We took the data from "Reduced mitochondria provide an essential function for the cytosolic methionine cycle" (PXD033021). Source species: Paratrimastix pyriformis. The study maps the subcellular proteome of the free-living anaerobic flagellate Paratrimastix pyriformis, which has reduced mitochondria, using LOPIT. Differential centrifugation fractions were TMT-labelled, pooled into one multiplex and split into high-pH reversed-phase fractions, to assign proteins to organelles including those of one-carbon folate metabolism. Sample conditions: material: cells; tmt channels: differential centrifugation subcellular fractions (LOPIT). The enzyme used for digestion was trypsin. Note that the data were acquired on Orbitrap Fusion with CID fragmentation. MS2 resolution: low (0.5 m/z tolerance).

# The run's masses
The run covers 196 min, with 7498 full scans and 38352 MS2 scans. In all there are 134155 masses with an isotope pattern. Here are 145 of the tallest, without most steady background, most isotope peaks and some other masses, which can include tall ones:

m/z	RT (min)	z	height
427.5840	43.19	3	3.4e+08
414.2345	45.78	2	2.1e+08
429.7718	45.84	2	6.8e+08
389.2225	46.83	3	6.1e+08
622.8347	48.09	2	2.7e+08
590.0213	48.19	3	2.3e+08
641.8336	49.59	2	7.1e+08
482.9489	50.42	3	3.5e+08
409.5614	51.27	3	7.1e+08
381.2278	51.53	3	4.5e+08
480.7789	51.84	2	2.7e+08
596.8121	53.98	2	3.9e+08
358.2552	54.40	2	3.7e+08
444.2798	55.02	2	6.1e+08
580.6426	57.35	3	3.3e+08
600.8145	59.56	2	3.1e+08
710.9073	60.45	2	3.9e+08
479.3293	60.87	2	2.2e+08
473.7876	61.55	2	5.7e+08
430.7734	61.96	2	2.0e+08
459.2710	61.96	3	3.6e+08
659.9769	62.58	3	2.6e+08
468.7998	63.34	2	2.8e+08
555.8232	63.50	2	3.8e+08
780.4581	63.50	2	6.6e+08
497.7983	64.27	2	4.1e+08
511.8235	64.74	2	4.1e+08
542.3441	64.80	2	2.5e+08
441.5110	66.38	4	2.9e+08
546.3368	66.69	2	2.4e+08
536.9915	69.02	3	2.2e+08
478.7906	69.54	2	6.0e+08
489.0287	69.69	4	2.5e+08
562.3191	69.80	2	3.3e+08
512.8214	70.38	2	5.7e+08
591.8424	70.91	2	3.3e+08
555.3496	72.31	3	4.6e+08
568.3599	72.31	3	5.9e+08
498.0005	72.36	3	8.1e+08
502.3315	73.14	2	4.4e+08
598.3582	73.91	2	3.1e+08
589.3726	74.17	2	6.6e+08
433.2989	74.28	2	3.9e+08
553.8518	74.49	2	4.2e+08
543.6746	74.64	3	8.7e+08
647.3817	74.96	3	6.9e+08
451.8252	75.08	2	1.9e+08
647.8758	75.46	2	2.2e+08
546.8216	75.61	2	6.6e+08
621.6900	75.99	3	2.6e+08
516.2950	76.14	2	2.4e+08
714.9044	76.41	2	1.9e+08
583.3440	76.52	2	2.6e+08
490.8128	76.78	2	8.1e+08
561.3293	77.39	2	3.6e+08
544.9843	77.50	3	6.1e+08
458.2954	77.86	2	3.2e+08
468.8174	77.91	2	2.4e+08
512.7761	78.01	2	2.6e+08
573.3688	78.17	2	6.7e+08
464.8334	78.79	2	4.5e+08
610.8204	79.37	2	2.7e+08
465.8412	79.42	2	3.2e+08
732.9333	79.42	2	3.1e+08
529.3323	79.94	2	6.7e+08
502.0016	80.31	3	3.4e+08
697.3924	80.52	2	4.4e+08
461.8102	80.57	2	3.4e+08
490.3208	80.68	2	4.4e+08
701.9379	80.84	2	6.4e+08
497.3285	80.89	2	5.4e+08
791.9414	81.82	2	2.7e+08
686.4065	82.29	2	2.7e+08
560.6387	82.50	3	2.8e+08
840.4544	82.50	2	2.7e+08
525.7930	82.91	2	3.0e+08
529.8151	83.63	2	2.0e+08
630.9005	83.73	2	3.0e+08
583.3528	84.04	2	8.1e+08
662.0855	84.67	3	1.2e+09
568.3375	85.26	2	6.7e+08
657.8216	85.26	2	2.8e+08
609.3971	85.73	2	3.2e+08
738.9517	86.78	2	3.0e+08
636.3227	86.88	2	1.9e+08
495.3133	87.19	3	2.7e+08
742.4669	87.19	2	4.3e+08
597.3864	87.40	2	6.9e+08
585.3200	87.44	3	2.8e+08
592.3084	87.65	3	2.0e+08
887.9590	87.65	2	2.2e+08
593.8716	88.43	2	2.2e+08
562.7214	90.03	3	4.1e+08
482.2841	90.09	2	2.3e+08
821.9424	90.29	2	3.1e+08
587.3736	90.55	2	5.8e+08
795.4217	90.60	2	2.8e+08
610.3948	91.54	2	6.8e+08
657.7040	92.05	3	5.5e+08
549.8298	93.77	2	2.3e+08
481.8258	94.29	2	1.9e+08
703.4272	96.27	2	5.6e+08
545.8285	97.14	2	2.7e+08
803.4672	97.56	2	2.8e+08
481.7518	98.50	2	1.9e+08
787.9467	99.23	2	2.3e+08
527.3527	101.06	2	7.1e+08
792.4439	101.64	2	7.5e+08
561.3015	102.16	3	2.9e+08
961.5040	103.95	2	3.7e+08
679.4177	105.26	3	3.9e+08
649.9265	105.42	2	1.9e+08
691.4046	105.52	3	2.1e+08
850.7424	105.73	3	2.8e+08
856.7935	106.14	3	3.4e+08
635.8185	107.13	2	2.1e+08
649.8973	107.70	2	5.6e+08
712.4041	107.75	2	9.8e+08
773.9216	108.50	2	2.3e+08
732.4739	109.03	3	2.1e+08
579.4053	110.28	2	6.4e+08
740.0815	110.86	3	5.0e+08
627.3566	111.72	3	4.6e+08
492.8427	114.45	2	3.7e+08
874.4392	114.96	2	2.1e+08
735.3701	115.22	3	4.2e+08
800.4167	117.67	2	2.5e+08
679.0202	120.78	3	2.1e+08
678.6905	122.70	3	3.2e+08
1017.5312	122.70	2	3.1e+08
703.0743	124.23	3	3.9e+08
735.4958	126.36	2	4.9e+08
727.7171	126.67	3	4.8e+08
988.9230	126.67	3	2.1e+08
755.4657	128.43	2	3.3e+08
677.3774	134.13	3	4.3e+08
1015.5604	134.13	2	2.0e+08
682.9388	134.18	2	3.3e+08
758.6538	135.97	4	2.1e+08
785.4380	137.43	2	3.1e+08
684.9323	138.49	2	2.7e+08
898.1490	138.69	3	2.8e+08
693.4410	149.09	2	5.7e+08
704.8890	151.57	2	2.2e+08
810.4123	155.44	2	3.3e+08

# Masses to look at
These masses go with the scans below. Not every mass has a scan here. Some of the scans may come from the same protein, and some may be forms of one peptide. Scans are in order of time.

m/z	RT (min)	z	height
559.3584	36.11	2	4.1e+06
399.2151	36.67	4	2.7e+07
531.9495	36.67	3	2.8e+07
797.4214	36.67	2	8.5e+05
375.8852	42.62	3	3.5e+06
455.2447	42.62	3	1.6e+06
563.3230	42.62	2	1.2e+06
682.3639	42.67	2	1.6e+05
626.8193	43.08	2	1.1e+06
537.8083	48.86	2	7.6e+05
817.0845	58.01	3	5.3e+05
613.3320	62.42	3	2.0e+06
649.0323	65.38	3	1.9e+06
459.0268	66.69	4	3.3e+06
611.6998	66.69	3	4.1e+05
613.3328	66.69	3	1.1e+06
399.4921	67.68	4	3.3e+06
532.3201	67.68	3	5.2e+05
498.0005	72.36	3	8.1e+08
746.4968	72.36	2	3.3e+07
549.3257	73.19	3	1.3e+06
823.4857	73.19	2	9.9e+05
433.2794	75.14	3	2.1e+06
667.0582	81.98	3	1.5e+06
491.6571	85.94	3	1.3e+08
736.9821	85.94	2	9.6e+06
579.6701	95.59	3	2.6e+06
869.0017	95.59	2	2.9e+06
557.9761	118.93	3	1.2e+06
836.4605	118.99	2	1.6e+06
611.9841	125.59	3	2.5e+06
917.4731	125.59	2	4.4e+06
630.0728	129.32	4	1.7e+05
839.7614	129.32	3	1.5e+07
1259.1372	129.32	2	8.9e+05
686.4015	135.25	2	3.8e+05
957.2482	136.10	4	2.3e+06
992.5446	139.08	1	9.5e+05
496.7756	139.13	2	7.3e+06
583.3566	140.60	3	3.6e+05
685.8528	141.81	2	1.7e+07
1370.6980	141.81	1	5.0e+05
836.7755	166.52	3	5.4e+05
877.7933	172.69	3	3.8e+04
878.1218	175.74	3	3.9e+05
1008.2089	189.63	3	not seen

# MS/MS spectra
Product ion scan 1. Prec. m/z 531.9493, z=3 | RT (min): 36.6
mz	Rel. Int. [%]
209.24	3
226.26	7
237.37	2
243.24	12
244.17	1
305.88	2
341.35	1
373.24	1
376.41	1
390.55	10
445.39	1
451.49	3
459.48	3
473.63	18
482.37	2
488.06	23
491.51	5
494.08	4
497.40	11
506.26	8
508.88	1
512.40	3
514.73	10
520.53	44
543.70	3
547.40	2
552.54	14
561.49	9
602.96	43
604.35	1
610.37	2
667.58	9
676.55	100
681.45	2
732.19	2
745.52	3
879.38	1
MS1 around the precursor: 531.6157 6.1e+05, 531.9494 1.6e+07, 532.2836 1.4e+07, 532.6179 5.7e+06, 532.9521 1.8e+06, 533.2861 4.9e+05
First choice: NQFTEGHVAHPK[+229.1629]
How sure: 0.99
Protein: Ribosomal protein L37 (PAPYR_5387, A0ABQ8UJ75)
Fragment matches:
y2	473.63
y2 2+	237.37
y6 2+	459.48
y7 2+	488.06
y9 2+	602.96
y10 2+	676.55
b2	243.24
b3	390.55
b4	491.51
b10 2+	561.49
y8-H2O 2+	543.70
y10-H2O 2+	667.58
b2-NH3	226.26
y8 2+ or b10-H2O 2+	552.54

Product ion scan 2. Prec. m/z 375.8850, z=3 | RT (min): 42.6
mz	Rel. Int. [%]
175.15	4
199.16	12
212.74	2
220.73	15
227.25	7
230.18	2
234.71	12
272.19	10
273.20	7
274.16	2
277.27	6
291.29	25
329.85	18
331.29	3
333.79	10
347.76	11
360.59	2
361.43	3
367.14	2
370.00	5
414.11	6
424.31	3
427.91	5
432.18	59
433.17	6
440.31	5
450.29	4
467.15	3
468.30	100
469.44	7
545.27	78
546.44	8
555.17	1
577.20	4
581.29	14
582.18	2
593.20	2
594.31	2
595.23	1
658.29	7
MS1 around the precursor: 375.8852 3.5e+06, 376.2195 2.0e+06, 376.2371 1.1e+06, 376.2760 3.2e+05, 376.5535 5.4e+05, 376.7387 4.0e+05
First choice: [+229.1629]-THIIC[+57.0215]PR
How sure: 0.99
Protein: Ribosomal protein L37 (PAPYR_5387, A0ABQ8UJ75)
Fragment matches:
y1	175.15
y2	272.19
y3	432.18
y4	545.27
y5	658.29
y5 2+	329.85
b1	331.29
b2	468.30
b2 2+	234.71
b3	581.29
b3 2+	291.29
b4 2+	347.76
b5 2+	427.91
b2-H2O	450.29
a2	440.31
y3 iso1	433.17
b2 iso1	469.44
y4 iso1	546.44
b3 iso1	582.18

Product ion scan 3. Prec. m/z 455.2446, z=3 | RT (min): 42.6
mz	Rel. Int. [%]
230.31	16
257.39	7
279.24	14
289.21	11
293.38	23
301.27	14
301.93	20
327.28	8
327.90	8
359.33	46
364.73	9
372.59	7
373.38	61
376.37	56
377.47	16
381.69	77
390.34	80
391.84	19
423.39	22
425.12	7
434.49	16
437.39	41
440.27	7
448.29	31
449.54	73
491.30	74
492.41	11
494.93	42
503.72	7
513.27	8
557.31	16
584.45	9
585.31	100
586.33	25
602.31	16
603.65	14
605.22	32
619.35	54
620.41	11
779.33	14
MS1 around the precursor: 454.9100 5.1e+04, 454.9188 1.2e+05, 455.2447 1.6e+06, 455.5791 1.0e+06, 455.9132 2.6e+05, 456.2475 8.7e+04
First choice: [+229.1629]-AFHC[+57.0215]QDK[+229.1629]
How sure: 0.99
Protein: Ribosomal protein L37 (PAPYR_5387, A0ABQ8UJ75)
Fragment matches:
y1	376.37
y2	491.30
y3	619.35
y4	779.33
y4 2+	390.34
b1	301.27
b2	448.29
b3	585.31
b3 2+	293.38
b4 2+	373.38
b5 2+	437.39
b6 2+	494.93
y3-NH3	602.31
a3	557.31
prec-H2O 3+	449.54
y1 iso1	377.47
y2 iso1	492.41
b3 iso1	586.33
y3 iso1	620.41

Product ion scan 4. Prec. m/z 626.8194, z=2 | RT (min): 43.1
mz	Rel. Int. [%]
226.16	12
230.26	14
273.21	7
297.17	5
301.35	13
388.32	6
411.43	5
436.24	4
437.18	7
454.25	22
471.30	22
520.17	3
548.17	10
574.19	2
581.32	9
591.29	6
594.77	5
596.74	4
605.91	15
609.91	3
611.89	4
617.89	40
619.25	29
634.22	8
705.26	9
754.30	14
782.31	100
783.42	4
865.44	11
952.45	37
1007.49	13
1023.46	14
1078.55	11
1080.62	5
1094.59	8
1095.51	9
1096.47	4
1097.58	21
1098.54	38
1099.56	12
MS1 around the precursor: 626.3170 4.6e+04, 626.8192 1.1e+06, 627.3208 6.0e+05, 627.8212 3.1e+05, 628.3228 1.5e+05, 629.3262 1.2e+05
First choice: [+229.1629]-ASC[+57.0215]AYPQAR
How sure: 0.99
Protein: Ribosomal protein L37 (PAPYR_5387, A0ABQ8UJ75)
Fragment matches:
y4	471.30
y5	634.22
y6	705.26
y7	865.44
y8	952.45
b1	301.35
b2	388.32
b3	548.17
b4	619.25
b5	782.31
b7	1007.49
b8	1078.55
y4-NH3	454.25
a1	273.21
a3	520.17
a4	591.29
a5	754.30
prec-H2O 2+	617.89
b5 iso1	783.42

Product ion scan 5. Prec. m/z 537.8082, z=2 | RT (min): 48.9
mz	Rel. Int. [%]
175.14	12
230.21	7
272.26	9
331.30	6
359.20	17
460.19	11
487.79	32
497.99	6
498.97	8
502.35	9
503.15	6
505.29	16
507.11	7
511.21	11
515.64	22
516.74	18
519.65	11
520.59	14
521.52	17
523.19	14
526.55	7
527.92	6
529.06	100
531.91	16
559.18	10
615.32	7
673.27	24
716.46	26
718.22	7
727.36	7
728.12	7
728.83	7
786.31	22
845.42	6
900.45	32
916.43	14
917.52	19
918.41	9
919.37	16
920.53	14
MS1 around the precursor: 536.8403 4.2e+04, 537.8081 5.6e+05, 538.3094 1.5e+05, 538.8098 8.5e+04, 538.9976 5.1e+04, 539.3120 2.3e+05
First choice: [+229.1629]-ETVNINR
How sure: 0.90
Protein: Kinesin-like protein (PAPYR_3884, A0ABQ8US31)
Fragment matches:
y1	175.14
y5	615.32
y6	716.46
b1	359.20
b2	460.19
b3	559.18
b4	673.27
b5	786.31
b6	900.45
a1	331.30
prec-H2O 2+	529.06

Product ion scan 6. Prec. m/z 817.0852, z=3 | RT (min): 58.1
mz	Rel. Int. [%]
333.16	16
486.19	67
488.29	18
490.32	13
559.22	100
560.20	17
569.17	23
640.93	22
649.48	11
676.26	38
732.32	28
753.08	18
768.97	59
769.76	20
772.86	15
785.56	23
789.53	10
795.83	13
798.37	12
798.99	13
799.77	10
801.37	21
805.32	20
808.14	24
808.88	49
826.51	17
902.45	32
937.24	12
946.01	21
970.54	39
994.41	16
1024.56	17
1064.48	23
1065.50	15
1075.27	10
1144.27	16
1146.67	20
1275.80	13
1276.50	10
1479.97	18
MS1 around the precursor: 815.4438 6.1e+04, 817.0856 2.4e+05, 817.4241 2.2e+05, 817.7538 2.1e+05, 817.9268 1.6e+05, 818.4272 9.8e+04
First choice: [+229.1629]-GAQPGQQQQQAQGSGPLPEASR
How sure: 0.90
Protein: Non-specific serine/threonine protein kinase (PAPYR_3145, A0ABQ8UMX0)
Fragment matches:
y3	333.16
y5	559.22
y8	826.51
y10	970.54
y13 2+	649.48
b3	486.19
b8	1024.56
b11 2+	676.26
b12	1479.97
b13 2+	768.97
b17 2+	946.01
b18 2+	994.41
b17-H2O 2+	937.24
y5 iso1	560.20

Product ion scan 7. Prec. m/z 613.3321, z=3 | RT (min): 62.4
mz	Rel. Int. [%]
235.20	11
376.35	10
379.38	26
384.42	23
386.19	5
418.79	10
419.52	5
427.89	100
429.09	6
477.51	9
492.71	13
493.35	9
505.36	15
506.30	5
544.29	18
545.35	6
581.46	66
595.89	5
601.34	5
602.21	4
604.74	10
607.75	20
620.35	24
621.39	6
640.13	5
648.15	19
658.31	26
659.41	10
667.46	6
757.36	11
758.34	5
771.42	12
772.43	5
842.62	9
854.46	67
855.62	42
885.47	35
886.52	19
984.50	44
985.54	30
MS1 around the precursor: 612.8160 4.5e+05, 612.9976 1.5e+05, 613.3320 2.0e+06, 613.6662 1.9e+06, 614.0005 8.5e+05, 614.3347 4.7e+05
First choice: [+229.1629]-GAADGGLNVPHN[+0.9840]EK[+229.1629]
How sure: 0.99
Protein: 60S ribosomal protein L5 (PAPYR_5505, A0ABQ8UHN3)
Fragment matches:
y1	376.35
y2	505.36
y3	620.35
y4	757.36
y4 2+	379.38
y5	854.46
y5 2+	427.89
y6 2+	477.51
y10 2+	648.15
b4	544.29
b5	601.34
b6	658.31
b7	771.42
b7 2+	386.19
b8	885.47
b9	984.50
b9 2+	492.71
b12 2+	667.46
y2 iso1	506.30
b4 iso1	545.35
y3 iso1	621.39
b6 iso1	659.41
y4 iso1	758.34
b7 iso1	772.43
y5 iso1	855.62
b8 iso1	886.52
b9 iso1	985.54

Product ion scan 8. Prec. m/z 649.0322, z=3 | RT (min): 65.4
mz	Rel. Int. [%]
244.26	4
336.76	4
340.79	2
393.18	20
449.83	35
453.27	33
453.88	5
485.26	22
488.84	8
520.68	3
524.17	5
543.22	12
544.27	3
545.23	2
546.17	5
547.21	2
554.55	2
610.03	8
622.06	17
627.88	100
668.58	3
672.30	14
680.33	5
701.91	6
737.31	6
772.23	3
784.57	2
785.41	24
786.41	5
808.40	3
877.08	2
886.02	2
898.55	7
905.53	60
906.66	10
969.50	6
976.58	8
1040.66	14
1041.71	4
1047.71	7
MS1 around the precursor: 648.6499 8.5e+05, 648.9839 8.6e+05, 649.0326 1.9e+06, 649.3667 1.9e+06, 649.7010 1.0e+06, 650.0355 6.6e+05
First choice: [+229.1629]-QGEQLIAAPAGHPATVR
How sure: 0.99
Protein: Eukaryotic peptide chain release factor GTP-binding subunit ERF3A (PAPYR_1343, A0ABQ8USP8)
Fragment matches:
y5	543.22
y6	680.33
y6 2+	340.79
y7	737.31
y8	808.40
y9	905.53
y9 2+	453.27
y10	976.58
y10 2+	488.84
y11	1047.71
b4	672.30
b5	785.41
b5 2+	393.18
b6	898.55
b6 2+	449.83
b7	969.50
b7 2+	485.26
b8	1040.66
b8 2+	520.68
b16 2+	886.02
b5 iso1	786.41
y9 iso1	906.66
b8 iso1	1041.71

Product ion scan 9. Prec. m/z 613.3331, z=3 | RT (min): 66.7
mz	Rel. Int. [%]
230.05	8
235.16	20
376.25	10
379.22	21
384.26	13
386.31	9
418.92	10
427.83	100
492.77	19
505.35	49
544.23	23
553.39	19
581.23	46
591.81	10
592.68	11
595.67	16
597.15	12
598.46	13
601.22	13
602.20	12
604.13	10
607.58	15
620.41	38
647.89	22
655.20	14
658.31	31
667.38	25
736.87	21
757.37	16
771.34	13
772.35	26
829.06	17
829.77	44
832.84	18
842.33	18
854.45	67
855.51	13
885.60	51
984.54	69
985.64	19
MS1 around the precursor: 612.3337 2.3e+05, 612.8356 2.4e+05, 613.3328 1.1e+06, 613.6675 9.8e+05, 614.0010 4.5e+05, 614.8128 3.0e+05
The same precursor as scan 7, but 4 min later. Recurring here: that scan's y1, y2, y3, y4, y4 2+, y5, y5 2+ and y10 2+.
First choice: [+229.1629]-GAADGGLNVPHN[+0.9840]EK[+229.1629]
How sure: 0.99
Protein: 60S ribosomal protein L5 (PAPYR_5505, A0ABQ8UHN3)
Fragment matches:
y1	376.25
y2	505.35
y3	620.41
y4	757.37
y4 2+	379.22
y5	854.45
y5 2+	427.83
y10 2+	647.89
b4	544.23
b5	601.22
b6	658.31
b7	771.34
b7 2+	386.31
b8	885.60
b9	984.54
b9 2+	492.77
b12 2+	667.38
prec-H2O 3+	607.58
y5 iso1	855.51
b9 iso1	985.64

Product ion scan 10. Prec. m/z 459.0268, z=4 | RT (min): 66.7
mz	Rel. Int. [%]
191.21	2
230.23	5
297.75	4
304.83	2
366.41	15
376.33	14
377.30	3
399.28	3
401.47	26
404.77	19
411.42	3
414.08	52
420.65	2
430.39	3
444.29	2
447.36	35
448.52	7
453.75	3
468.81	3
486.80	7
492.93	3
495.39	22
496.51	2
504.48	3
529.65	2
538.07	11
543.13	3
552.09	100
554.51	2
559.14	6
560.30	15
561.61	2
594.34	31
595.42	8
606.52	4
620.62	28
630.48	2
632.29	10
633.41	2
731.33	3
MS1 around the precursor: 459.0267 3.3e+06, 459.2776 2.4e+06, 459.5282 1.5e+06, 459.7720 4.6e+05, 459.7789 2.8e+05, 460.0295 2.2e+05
First choice: [+229.1629]-AESDK[+229.1629]IHFAK[+229.1629]
How sure: 0.95
Protein: 60S ribosomal protein L5 (PAPYR_5505, A0ABQ8UHN3)
Fragment matches:
y1	376.33
y2	447.36
y3	594.34
y3 2+	297.75
y4	731.33
y4 2+	366.41
y6 3+	401.47
b4	632.29
b5 2+	495.39
b6 2+	552.09
b7 2+	620.62
b7 3+	414.08
y1 iso1	377.30
y2 iso1	448.52
y3 iso1	595.42
b4 iso1	633.41

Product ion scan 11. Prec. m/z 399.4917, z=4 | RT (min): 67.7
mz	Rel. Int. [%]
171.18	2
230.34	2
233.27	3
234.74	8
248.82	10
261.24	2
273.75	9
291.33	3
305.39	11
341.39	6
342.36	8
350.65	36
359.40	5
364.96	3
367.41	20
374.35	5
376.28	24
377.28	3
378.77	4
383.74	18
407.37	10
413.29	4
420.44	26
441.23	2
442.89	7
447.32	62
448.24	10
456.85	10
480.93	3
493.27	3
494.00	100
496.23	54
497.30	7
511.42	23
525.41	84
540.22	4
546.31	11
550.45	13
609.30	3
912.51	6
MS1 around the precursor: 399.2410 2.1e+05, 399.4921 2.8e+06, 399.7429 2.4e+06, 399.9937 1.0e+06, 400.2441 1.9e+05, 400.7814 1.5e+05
First choice: [+229.1629]-EHIFGVHVAK[+229.1629]
How sure: 0.99
Protein: 60S ribosomal protein L5 (PAPYR_5505, A0ABQ8UHN3)
Fragment matches:
y1	376.28
y2	447.32
y3	546.31
y3 2+	273.75
y4 2+	342.36
y6 2+	420.44
y7 2+	494.00
y8 2+	550.45
y8 3+	367.41
b2	496.23
b2 2+	248.82
b3	609.30
b3 2+	305.39
b4 2+	378.77
b6	912.51
b6 2+	456.85
b7 2+	525.41
b7 3+	350.65
b8 3+ or y5-NH3 2+	383.74
b5 2+ or b9 3+	407.37
y1 iso1	377.28
y2 iso1	448.24
b2 iso1	497.30

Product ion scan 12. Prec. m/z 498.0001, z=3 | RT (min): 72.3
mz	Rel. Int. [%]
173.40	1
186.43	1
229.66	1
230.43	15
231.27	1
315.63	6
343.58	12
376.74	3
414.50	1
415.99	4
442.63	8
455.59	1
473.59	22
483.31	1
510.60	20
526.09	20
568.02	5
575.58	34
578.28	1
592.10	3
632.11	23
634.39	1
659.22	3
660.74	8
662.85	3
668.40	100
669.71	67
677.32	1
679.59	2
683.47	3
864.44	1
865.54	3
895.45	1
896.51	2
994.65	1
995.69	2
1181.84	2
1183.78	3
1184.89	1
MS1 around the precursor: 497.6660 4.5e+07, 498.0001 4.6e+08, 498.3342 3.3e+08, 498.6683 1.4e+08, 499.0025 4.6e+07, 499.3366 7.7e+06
First choice: [+229.1629]-LVGYK[+229.1629]PK[+229.1629]
How sure: 0.98
Protein: 60S ribosomal protein L5 (PAPYR_5505, A0ABQ8UHN3)
Fragment matches:
y1	376.74
y2	473.59
y3 2+	415.99
y5 2+	526.09
y6 2+	575.58
b1	343.58
b2	442.63
b4	662.85
b5 2+	510.60
a1	315.63

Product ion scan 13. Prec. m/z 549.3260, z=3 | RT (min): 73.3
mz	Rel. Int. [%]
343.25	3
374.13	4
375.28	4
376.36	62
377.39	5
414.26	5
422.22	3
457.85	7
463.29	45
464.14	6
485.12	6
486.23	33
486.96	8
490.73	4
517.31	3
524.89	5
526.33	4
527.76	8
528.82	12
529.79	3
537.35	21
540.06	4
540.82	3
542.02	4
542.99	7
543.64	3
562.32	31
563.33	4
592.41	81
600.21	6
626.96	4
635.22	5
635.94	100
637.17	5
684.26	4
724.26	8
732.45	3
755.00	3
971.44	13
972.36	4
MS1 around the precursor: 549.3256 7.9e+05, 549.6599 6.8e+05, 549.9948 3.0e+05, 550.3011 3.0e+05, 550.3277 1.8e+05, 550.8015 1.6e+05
First choice: [+229.1629]-QGGQSVGAGIVSK[+229.1629]
How sure: 0.99
Protein: Eukaryotic peptide chain release factor GTP-binding subunit ERF3A (PAPYR_1343, A0ABQ8USP8)
Fragment matches:
y1	376.36
y2	463.29
y3	562.32
y5	732.45
b4	600.21
b8 2+	457.85
b9	971.44
b9 2+	486.23
b11 2+	592.41
b12 2+	635.94
y1 iso1	377.39
y2 iso1	464.14
y3 iso1	563.33
b9 iso1	972.36

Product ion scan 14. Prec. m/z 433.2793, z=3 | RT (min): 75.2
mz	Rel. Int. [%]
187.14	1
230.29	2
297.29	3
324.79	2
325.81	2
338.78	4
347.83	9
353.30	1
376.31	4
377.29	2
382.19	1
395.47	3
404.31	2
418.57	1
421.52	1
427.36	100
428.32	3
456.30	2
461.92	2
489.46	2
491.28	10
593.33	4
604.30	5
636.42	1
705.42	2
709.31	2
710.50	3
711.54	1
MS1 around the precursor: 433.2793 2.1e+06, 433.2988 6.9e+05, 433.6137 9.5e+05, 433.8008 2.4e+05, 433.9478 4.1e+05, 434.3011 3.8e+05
First choice: [+229.1629]-LIHTLDK[+229.1629]
How sure: 0.98
Protein: Eukaryotic peptide chain release factor GTP-binding subunit ERF3A (PAPYR_1343, A0ABQ8USP8)
Fragment matches:
y1	376.31
y2	491.28
y3	604.30
y4	705.42
b2	456.30
b3	593.33
b3 2+	297.29
b4 2+	347.83
b5 2+	404.31
b6 2+	461.92
b4-H2O 2+	338.78
b5-H2O 2+	395.47
prec-H2O 3+	427.36

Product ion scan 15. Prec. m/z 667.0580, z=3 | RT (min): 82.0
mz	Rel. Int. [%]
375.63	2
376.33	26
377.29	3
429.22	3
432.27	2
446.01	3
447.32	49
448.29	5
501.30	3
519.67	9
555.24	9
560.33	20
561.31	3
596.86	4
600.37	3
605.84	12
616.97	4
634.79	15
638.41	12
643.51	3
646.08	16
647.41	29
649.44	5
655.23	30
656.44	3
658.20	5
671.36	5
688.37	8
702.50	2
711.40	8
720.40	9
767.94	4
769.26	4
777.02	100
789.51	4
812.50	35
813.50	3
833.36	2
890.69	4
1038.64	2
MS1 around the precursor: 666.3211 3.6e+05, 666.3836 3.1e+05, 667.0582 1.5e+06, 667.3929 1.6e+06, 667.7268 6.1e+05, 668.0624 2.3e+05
First choice: [+229.1629]-TTPAAPAQAATTQLAK[+229.1629]
How sure: 0.99
Protein: CDK5 regulatory subunit-associated protein 3 (PAPYR_170, A0ABQ8UWW2)
Fragment matches:
y1	376.33
y2	447.32
y3	560.33
y4	688.37
y5	789.51
y6	890.69
b2	432.27
b4	600.37
b5	671.36
b9	1038.64
b9 2+	519.67
b10 2+	555.24
b11 2+	605.84
b13 2+	720.40
b14 2+	777.02
b15 2+	812.50
b11-H2O 2+	596.86
b12-H2O 2+	647.41
b13-H2O 2+	711.40
a3	501.30
y1 iso1	377.29
y2 iso1	448.29
y3 iso1	561.31

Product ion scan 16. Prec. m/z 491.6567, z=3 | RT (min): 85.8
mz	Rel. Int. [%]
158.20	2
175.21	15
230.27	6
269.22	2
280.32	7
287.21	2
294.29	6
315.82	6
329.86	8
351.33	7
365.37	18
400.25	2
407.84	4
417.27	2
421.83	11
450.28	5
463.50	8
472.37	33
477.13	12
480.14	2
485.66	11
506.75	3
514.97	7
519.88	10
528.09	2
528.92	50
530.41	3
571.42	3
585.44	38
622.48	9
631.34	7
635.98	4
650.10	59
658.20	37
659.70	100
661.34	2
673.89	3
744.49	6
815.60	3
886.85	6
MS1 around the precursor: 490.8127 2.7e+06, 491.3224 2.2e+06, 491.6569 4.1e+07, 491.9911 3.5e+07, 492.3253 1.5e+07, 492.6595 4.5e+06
First choice: [+229.1629]-K[+229.1629]AALTLLER
How sure: 0.99
Protein: 60S ribosomal protein L5 (PAPYR_5505, A0ABQ8UHN3)
Fragment matches:
y1	175.21
y3	417.27
y4	530.41
y5	631.34
y6	744.49
y7	815.60
b1 2+	294.29
b2	658.20
b2 2+	329.86
b3 2+	365.37
b4 2+	421.83
b5 2+	472.37
b6 2+	528.92
b7 2+	585.44
b8 2+	650.10
y1-NH3	158.20
b5-H2O 2+	463.50
b6-H2O 2+	519.88
prec-H2O 3+	485.66

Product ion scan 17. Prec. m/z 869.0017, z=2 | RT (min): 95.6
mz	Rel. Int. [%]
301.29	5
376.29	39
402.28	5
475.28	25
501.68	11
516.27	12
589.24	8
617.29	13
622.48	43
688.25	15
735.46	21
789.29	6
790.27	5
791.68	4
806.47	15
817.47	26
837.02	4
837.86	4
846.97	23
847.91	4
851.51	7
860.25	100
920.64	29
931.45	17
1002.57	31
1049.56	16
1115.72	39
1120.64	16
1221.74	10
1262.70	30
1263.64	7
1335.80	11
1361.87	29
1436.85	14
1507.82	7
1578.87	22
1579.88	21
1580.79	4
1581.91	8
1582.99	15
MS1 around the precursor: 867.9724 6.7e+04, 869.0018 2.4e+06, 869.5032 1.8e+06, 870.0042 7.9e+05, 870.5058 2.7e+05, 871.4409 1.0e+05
First choice: [+229.1629]-ATNTAENALFVK[+229.1629]
How sure: 0.99
Protein: DUF218 domain (PAPYR_1588, A0ABQ8URY1)
Fragment matches:
y1	376.29
y2	475.28
y3	622.48
y4	735.46
y5	806.47
y6	920.64
y7	1049.56
y8	1120.64
y9	1221.74
y10	1335.80
y11	1436.85
b1	301.29
b2	402.28
b3	516.27
b4	617.29
b5	688.25
b6	817.47
b7	931.45
b8	1002.57
b9	1115.72
b10	1262.70
b11	1361.87
a4	589.24
prec-H2O 2+	860.25
b10 iso1	1263.64

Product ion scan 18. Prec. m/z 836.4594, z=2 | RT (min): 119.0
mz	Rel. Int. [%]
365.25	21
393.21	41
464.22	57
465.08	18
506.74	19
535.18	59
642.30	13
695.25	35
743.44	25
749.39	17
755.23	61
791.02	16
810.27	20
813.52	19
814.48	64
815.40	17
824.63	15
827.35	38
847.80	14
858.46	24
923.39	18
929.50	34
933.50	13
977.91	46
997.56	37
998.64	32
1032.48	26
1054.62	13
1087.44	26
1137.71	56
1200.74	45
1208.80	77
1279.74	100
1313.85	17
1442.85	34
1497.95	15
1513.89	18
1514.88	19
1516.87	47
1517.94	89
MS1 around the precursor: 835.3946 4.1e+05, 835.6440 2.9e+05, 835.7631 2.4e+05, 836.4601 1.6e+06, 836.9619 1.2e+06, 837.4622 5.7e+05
First choice: [+229.1629]-YAAC[+57.0215]YATGLLLAR
How sure: 0.99
Protein: 60S ribosomal protein L5 (PAPYR_5505, A0ABQ8UHN3)
Fragment matches:
y6	642.30
y7	743.44
y8	814.48
y9	977.91
y10	1137.71
y11	1208.80
y12	1279.74
b1	393.21
b2	464.22
b3	535.18
b4	695.25
b5	858.46
b6	929.50
b8	1087.44
b9	1200.74
b10	1313.85
b12	1497.95
a1	365.25
prec-H2O 2+	827.35
b2 iso1	465.08
y8 iso1	815.40

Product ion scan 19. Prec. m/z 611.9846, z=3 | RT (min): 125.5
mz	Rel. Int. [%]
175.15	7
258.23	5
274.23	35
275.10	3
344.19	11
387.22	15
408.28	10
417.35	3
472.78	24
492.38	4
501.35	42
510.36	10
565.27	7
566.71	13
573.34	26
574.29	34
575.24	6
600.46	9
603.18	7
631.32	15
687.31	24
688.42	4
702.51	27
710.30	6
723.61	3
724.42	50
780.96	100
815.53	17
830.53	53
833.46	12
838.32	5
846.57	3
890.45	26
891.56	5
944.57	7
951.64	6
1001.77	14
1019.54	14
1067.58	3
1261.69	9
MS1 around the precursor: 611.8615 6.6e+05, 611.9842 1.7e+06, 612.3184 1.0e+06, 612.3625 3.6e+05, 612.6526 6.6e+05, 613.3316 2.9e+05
First choice: [+229.1629]-TGEGLQEGMEWLVR
How sure: 0.99
Protein: ADP-ribosylation factor 1 (PAPYR_255, A0ABQ8UV91)
Fragment matches:
y1	175.15
y2	274.23
y3	387.22
y4	573.34
y5	702.51
y6	833.46
y6 2+	417.35
y7	890.45
y8	1019.54
y8 2+	510.36
b5	687.31
b5 2+	344.19
b6	815.53
b7	944.57
b7 2+	472.78
b8	1001.77
b8 2+	501.35
b9 2+	566.71
b10	1261.69
b12 2+	780.96
b13 2+	830.53
y9-H2O 2+	565.27
b8-H2O 2+	492.38
b6 2+ or y6-H2O 2+	408.28
b4 or y9 2+	574.29
b10 2+ or y10 2+	631.32
b5 iso1	688.42
y7 iso1	891.56

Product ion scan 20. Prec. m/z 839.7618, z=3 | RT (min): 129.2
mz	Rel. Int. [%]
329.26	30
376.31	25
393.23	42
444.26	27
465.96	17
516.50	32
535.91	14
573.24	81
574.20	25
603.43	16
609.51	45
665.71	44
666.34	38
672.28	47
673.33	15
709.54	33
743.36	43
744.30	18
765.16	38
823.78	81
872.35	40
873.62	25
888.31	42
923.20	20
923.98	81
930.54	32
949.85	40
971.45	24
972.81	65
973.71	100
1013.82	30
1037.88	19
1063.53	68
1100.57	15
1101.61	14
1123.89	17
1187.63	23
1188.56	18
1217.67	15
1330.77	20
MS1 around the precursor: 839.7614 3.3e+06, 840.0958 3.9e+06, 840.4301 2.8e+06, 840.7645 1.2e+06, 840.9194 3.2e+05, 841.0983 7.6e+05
First choice: [+229.1629]-YPGVANVTGEISEVEAVEDGPR
How sure: 0.99
Protein: 60S ribosomal protein L5 (PAPYR_5505, A0ABQ8UHN3)
Fragment matches:
y3	329.26
y4	444.26
y5	573.24
y6	672.28
y7	743.36
y8	872.35
y9	971.45
y10	1100.57
y11	1187.63
b1	393.23
b7	930.54
b7 2+	465.96
b10	1217.67
b11	1330.77
b11 2+	665.71
b12 2+	709.54
b14 2+	823.78
b15 2+	888.31
b17 2+	972.81
b18 2+	1037.88
b20 2+	1123.89
b13-H2O 2+	765.16
y5 iso1	574.20
y6 iso1	673.33
y7 iso1	744.30
y11 iso1	1188.56

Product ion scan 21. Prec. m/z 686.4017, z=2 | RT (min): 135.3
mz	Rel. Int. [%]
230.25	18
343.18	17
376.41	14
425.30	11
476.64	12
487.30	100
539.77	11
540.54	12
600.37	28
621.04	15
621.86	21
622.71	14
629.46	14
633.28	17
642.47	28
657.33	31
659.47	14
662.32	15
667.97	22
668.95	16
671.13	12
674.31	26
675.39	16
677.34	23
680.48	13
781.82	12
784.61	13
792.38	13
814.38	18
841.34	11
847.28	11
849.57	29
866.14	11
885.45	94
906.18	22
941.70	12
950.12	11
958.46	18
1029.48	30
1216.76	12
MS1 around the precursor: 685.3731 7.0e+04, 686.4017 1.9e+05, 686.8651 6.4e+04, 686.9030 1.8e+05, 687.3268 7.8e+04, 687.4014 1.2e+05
First choice: [+229.1629]-LAGWLDALQR
How sure: 0.60
Protein: Non-specific serine/threonine protein kinase (PAPYR_3145, A0ABQ8UMX0), if the peptide is right
Fragment matches:
y4	487.30
y8	958.46
y9	1029.48
b1	343.18
b4	657.33
b6	885.45
prec-H2O 2+	677.34

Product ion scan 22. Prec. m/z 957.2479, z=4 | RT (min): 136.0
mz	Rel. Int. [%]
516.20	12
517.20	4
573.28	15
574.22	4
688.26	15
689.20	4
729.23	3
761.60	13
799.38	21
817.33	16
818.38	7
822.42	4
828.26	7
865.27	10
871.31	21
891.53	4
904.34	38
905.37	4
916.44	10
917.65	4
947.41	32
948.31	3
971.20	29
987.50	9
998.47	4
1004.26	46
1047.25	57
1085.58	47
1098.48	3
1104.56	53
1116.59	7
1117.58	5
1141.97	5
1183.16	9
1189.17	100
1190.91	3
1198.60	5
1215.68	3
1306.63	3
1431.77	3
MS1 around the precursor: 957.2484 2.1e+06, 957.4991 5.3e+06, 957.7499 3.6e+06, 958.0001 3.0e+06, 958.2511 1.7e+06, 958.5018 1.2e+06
First choice: [+229.1629]-NLHLDDK[+229.1629]YPGVANVTGEISEVEAVEDGPRPF
How sure: 0.99
Protein: 60S ribosomal protein L5 (PAPYR_5505, A0ABQ8UHN3)
Fragment matches:
y4	516.20
y5	573.28
y6	688.26
y7	817.33
y8	916.44
y9	987.50
y10	1116.59
y11	1215.68
y13	1431.77
b5	822.42
b12 2+	891.53
b17 3+	761.60
b20 2+	1306.63
b20 3+	871.31
b21 3+	904.34
b22 3+	947.41
b23 3+	971.20
b24 3+	1004.26
b25 3+	1047.25
b26 3+	1085.58
b27 3+	1104.56
y10-H2O	1098.48
y7-H2O or b18 3+	799.38
y4 iso1	517.20
y5 iso1	574.22
y6 iso1	689.20
y7 iso1	818.38
y10 iso1	1117.58

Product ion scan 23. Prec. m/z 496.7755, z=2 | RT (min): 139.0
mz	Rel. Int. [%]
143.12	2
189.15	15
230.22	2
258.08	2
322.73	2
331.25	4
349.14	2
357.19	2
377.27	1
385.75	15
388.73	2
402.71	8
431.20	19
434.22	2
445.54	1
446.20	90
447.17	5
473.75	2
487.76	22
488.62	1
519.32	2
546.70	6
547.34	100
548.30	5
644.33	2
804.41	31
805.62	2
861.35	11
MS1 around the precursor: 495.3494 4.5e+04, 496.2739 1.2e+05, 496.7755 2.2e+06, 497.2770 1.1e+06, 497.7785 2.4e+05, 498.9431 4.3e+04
First choice: [+229.1629]-FGLPC[+57.0215]GL
How sure: 0.99
Protein: 60S ribosomal protein L5 (PAPYR_5505, A0ABQ8UHN3)
Fragment matches:
y2	189.15
y3	349.14
y4	446.20
b1	377.27
b2	434.22
b3	547.34
b4	644.33
b5	804.41
b6	861.35
y3-H2O	331.25
a3	519.32
prec-H2O 2+	487.76
y4 iso1	447.17
b3 iso1	548.30

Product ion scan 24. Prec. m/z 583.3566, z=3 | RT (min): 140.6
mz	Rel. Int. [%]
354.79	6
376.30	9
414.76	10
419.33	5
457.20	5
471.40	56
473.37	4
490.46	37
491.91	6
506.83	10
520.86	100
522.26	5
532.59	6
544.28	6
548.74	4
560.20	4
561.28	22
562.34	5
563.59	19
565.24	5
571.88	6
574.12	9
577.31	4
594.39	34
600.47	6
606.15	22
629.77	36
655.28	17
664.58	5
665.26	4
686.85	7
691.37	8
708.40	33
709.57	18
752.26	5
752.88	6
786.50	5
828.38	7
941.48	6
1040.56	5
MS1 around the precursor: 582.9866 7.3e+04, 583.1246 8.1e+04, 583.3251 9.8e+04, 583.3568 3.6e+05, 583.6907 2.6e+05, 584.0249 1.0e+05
First choice: [+229.1629]-LAGLPM[+15.9949]LVFANK[+229.1629]
How sure: 0.99
Protein: ADP-ribosylation factor 1 (PAPYR_255, A0ABQ8UV91)
Fragment matches:
y1	376.30
y2	490.46
y3	561.28
y4	708.40
y4 2+	354.79
b6	828.38
b6 2+	414.76
b7	941.48
b8	1040.56
b8 2+	520.86
b9 2+	594.39
b10 2+	629.77
b11 2+	686.85
y2-NH3	473.37
y3-NH3	544.28
y4-NH3	691.37
b3 or b7 2+	471.40
y3 iso1	562.34
y4 iso1	709.57

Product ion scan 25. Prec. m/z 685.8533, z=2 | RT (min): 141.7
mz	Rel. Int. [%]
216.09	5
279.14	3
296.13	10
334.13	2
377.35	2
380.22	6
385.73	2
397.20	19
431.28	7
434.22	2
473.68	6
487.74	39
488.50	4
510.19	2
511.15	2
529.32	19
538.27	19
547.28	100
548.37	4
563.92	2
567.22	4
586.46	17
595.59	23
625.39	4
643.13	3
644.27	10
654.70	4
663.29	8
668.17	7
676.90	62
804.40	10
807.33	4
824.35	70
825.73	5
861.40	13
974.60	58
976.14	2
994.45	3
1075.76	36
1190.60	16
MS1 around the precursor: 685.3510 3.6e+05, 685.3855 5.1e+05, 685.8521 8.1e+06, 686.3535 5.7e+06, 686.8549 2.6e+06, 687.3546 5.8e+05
Compared with scan 23, the neutral mass is about 378.16 Da heavier. Shared peaks include that scan's b1, b2, b3, b4, b5 and b6. Shifted by that mass: that scan's y2 to 567.22 (y5 here), y4 to 824.35 (y7 here).
First choice: [+229.1629]-FGLPC[+57.0215]GLTNY
How sure: 0.99
Protein: 60S ribosomal protein L5 (PAPYR_5505, A0ABQ8UHN3)
Fragment matches:
y2	296.13
y3	397.20
y4	510.19
y5	567.22
y7	824.35
y9	994.45
b1	377.35
b2	434.22
b3	547.28
b4	644.27
b5	804.40
b6	861.40
b7	974.60
b8	1075.76
y2-NH3	279.14
y3-NH3	380.22
y7-NH3	807.33
b3-H2O	529.32
prec-H2O 2+	676.90
b3 iso1	548.37

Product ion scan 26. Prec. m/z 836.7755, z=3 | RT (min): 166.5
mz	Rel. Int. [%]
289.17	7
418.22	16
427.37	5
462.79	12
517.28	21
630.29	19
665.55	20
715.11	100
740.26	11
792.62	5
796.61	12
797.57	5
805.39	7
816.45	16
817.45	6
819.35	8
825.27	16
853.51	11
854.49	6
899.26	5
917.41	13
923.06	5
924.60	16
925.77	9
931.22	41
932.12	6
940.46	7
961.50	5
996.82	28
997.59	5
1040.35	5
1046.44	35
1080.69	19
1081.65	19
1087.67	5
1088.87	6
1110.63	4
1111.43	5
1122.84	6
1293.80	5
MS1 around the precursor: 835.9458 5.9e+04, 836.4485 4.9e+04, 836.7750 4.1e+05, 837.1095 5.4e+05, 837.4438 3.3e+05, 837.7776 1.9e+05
First choice: [+229.1629]-GQPLDIAYQNVYTWLVENR
How sure: 0.99
Protein: CDK5 regulatory subunit-associated protein 3 (PAPYR_170, A0ABQ8UWW2)
Fragment matches:
y2	289.17
y3	418.22
y4	517.28
y5	630.29
y6	816.45
y7	917.41
y8	1080.69
y10	1293.80
y18 2+	1111.43
b6	853.51
b7	924.60
b7 2+	462.79
b8	1087.67
b10 2+	665.55
b11 2+	715.11
b12 2+	796.61
b14 2+	940.46
b15 2+	996.82
b16 2+	1046.44
b17 2+	1110.63
y13-H2O 2+	819.35
b14-H2O 2+	931.22
y6 iso1	817.45
b6 iso1	854.49
b7 iso1	925.77

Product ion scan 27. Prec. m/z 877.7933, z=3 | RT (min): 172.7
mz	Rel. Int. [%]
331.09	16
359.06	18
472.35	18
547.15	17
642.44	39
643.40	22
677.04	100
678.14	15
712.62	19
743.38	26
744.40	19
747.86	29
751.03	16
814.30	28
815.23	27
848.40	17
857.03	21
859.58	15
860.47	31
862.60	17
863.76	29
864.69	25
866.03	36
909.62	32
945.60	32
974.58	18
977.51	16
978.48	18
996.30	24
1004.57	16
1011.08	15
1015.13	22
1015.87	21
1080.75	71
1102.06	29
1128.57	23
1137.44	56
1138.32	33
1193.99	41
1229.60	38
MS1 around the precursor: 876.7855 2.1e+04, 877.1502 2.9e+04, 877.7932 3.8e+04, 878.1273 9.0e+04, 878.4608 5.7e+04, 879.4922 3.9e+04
Compared with scan 18, this peptide measures about 959.45 Da heavier. The peaks in common include scan 18's y6, y7, y8, y9 and y10.
First choice: [+229.1629]-FGLPC[+57.0215]GLTNYAAC[+57.0215]YATGLLLAR
How sure: 0.90
Protein: 60S ribosomal protein L5 (PAPYR_5505, A0ABQ8UHN3)
Fragment matches:
y3	359.06
y4	472.35
y6	642.44
y7	743.38
y8	814.30
y9	977.51
y10	1137.44
b3	547.15
b7	974.58
b12 2+	747.86
b14 2+	909.62
b18 2+	1080.75
b20 2+	1193.99
b21 2+	1229.60
b17-H2O 2+	1015.13
b11 2+ or y13-H2O 2+	712.62
y6 iso1	643.40
y10 iso1	1138.32

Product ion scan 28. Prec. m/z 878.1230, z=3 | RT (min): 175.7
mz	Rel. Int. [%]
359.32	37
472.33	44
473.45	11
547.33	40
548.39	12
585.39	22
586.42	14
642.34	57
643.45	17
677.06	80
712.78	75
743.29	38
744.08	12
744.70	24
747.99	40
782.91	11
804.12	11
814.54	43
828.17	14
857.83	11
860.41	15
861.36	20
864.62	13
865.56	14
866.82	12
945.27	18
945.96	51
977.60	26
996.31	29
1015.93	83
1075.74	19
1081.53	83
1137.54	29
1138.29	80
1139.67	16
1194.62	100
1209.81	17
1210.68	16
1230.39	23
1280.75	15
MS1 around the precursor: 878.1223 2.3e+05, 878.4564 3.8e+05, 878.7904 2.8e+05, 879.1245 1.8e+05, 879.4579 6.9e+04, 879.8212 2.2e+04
Against scan 27, the neutral mass is about 0.99 Da heavier. The peaks in common include scan 27's b3, y3, y4, y6, y7, y8 and y9.
First choice: [+229.1629]-FGLPC[+57.0215]GLTN[+0.9840]YAAC[+57.0215]YATGLLLAR
How sure: 0.55
Protein: 60S ribosomal protein L5 (PAPYR_5505, A0ABQ8UHN3), if the peptide is right
Fragment matches:
y3	359.32
y4	472.33
y5	585.39
y6	642.34
y7	743.29
y8	814.54
y9	977.60
b3	547.33
b6	861.36
b8	1075.74
b11 2+	712.78
b15 2+	945.27
b16 2+	996.31
y10 or b19 2+	1137.54
y4 iso1	473.45
b3 iso1	548.39
y6 iso1	643.45

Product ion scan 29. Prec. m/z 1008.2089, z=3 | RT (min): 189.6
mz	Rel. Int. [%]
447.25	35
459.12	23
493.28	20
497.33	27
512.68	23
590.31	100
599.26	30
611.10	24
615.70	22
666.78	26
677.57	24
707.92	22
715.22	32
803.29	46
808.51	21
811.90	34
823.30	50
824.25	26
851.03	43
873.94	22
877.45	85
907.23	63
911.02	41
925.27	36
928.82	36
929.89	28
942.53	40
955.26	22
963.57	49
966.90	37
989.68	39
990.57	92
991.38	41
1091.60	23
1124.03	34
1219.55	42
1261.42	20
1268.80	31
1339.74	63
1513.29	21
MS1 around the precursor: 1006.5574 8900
First choice: unassigned

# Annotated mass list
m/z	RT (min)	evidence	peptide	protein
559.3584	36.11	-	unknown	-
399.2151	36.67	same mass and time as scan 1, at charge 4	NQFTEGHVAHPK[+229.1629]	Ribosomal protein L37 (A0ABQ8UJ75)
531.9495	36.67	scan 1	NQFTEGHVAHPK[+229.1629]	Ribosomal protein L37 (A0ABQ8UJ75)
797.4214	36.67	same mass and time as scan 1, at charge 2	NQFTEGHVAHPK[+229.1629]	Ribosomal protein L37 (A0ABQ8UJ75)
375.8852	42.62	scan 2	[+229.1629]-THIIC[+57.0215]PR	Ribosomal protein L37 (A0ABQ8UJ75)
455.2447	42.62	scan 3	[+229.1629]-AFHC[+57.0215]QDK[+229.1629]	Ribosomal protein L37 (A0ABQ8UJ75)
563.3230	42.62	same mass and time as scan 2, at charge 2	[+229.1629]-THIIC[+57.0215]PR	Ribosomal protein L37 (A0ABQ8UJ75)
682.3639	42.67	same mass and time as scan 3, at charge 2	[+229.1629]-AFHC[+57.0215]QDK[+229.1629]	Ribosomal protein L37 (A0ABQ8UJ75)
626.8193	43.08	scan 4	[+229.1629]-ASC[+57.0215]AYPQAR	Ribosomal protein L37 (A0ABQ8UJ75)
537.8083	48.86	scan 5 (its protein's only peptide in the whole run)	[+229.1629]-ETVNINR	Kinesin-like protein (A0ABQ8US31) (rests on one peptide)
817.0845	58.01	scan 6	[+229.1629]-GAQPGQQQQQAQGSGPLPEASR	Non-specific serine/threonine protein kinase (A0ABQ8UMX0)
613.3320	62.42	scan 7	[+229.1629]-GAADGGLNVPHN[+0.9840]EK[+229.1629]	60S ribosomal protein L5 (A0ABQ8UHN3)
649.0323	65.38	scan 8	[+229.1629]-QGEQLIAAPAGHPATVR	Eukaryotic peptide chain release factor GTP-binding subunit ERF3A (A0ABQ8USP8)
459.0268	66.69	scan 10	[+229.1629]-AESDK[+229.1629]IHFAK[+229.1629]	60S ribosomal protein L5 (A0ABQ8UHN3)
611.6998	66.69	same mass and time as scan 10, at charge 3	[+229.1629]-AESDK[+229.1629]IHFAK[+229.1629]	60S ribosomal protein L5 (A0ABQ8UHN3)
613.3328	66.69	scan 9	[+229.1629]-GAADGGLNVPHN[+0.9840]EK[+229.1629]	60S ribosomal protein L5 (A0ABQ8UHN3)
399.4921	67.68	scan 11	[+229.1629]-EHIFGVHVAK[+229.1629]	60S ribosomal protein L5 (A0ABQ8UHN3)
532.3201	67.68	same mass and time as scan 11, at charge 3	[+229.1629]-EHIFGVHVAK[+229.1629]	60S ribosomal protein L5 (A0ABQ8UHN3)
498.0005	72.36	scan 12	[+229.1629]-LVGYK[+229.1629]PK[+229.1629]	60S ribosomal protein L5 (A0ABQ8UHN3)
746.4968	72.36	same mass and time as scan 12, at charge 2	[+229.1629]-LVGYK[+229.1629]PK[+229.1629]	60S ribosomal protein L5 (A0ABQ8UHN3)
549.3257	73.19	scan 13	[+229.1629]-QGGQSVGAGIVSK[+229.1629]	Eukaryotic peptide chain release factor GTP-binding subunit ERF3A (A0ABQ8USP8)
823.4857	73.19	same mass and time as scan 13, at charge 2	[+229.1629]-QGGQSVGAGIVSK[+229.1629]	Eukaryotic peptide chain release factor GTP-binding subunit ERF3A (A0ABQ8USP8)
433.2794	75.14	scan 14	[+229.1629]-LIHTLDK[+229.1629]	Eukaryotic peptide chain release factor GTP-binding subunit ERF3A (A0ABQ8USP8)
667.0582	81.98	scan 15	[+229.1629]-TTPAAPAQAATTQLAK[+229.1629]	CDK5 regulatory subunit-associated protein 3 (A0ABQ8UWW2)
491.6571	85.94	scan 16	[+229.1629]-K[+229.1629]AALTLLER	60S ribosomal protein L5 (A0ABQ8UHN3)
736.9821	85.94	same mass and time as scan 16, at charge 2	[+229.1629]-K[+229.1629]AALTLLER	60S ribosomal protein L5 (A0ABQ8UHN3)
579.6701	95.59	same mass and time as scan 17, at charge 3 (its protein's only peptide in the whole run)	[+229.1629]-ATNTAENALFVK[+229.1629]	DUF218 domain (A0ABQ8URY1) (rests on one peptide)
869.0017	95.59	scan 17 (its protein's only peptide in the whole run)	[+229.1629]-ATNTAENALFVK[+229.1629]	DUF218 domain (A0ABQ8URY1) (rests on one peptide)
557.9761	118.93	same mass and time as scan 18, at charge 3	[+229.1629]-YAAC[+57.0215]YATGLLLAR	60S ribosomal protein L5 (A0ABQ8UHN3)
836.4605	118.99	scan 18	[+229.1629]-YAAC[+57.0215]YATGLLLAR	60S ribosomal protein L5 (A0ABQ8UHN3)
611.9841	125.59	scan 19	[+229.1629]-TGEGLQEGMEWLVR	ADP-ribosylation factor 1 (A0ABQ8UV91)
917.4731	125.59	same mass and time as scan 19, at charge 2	[+229.1629]-TGEGLQEGMEWLVR	ADP-ribosylation factor 1 (A0ABQ8UV91)
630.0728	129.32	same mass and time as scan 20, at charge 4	[+229.1629]-YPGVANVTGEISEVEAVEDGPR	60S ribosomal protein L5 (A0ABQ8UHN3)
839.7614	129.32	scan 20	[+229.1629]-YPGVANVTGEISEVEAVEDGPR	60S ribosomal protein L5 (A0ABQ8UHN3)
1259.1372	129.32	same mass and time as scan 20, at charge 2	[+229.1629]-YPGVANVTGEISEVEAVEDGPR	60S ribosomal protein L5 (A0ABQ8UHN3)
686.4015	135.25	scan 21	[+229.1629]-LAGWLDALQR (uncertain)	Non-specific serine/threonine protein kinase (A0ABQ8UMX0), if the peptide is right
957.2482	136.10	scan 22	[+229.1629]-NLHLDDK[+229.1629]YPGVANVTGEISEVEAVEDGPRPF	60S ribosomal protein L5 (A0ABQ8UHN3)
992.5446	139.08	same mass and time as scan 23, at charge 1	[+229.1629]-FGLPC[+57.0215]GL	60S ribosomal protein L5 (A0ABQ8UHN3)
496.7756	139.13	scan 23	[+229.1629]-FGLPC[+57.0215]GL	60S ribosomal protein L5 (A0ABQ8UHN3)
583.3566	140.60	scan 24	[+229.1629]-LAGLPM[+15.9949]LVFANK[+229.1629]	ADP-ribosylation factor 1 (A0ABQ8UV91)
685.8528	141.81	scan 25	[+229.1629]-FGLPC[+57.0215]GLTNY	60S ribosomal protein L5 (A0ABQ8UHN3)
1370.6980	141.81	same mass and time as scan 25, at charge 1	[+229.1629]-FGLPC[+57.0215]GLTNY	60S ribosomal protein L5 (A0ABQ8UHN3)
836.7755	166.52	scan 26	[+229.1629]-GQPLDIAYQNVYTWLVENR	CDK5 regulatory subunit-associated protein 3 (A0ABQ8UWW2)
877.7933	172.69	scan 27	[+229.1629]-FGLPC[+57.0215]GLTNYAAC[+57.0215]YATGLLLAR	60S ribosomal protein L5 (A0ABQ8UHN3)
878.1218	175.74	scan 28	[+229.1629]-FGLPC[+57.0215]GLTN[+0.9840]YAAC[+57.0215]YATGLLLAR (uncertain)	60S ribosomal protein L5 (A0ABQ8UHN3), if the peptide is right
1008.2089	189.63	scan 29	unknown	-

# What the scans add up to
- Scans 1, 2, 3 and 4: 4 peptides of Ribosomal protein L37 (PAPYR_5387, A0ABQ8UJ75). These scans cover residues 15-21, 26-32, 35-43 and 76-87 of its 96 residues.
- Scans 7, 9, 10, 11, 12, 16, 18, 20, 22, 23, 25 and 27: 11 peptides of 60S ribosomal protein L5 (PAPYR_5505, A0ABQ8UHN3). These scans cover residues 246-267, 272-302, 325-338, 340-346, 361-370, 380-389 and 444-452 of its 472 residues. Scan 28 may belong here too.
- Scans 8, 13 and 14: 3 peptides of Eukaryotic peptide chain release factor GTP-binding subunit ERF3A (PAPYR_1343, A0ABQ8USP8). These scans cover residues 481-497, 582-588 and 634-646 of its 649 residues.
- Scans 15 and 26: 2 peptides of CDK5 regulatory subunit-associated protein 3 (PAPYR_170, A0ABQ8UWW2). These scans cover residues 7-41 of its 568 residues.
- Scans 19 and 24: 2 peptides of ADP-ribosylation factor 1 (PAPYR_255, A0ABQ8UV91). These scans cover residues 115-126 and 161-174 of its 177 residues.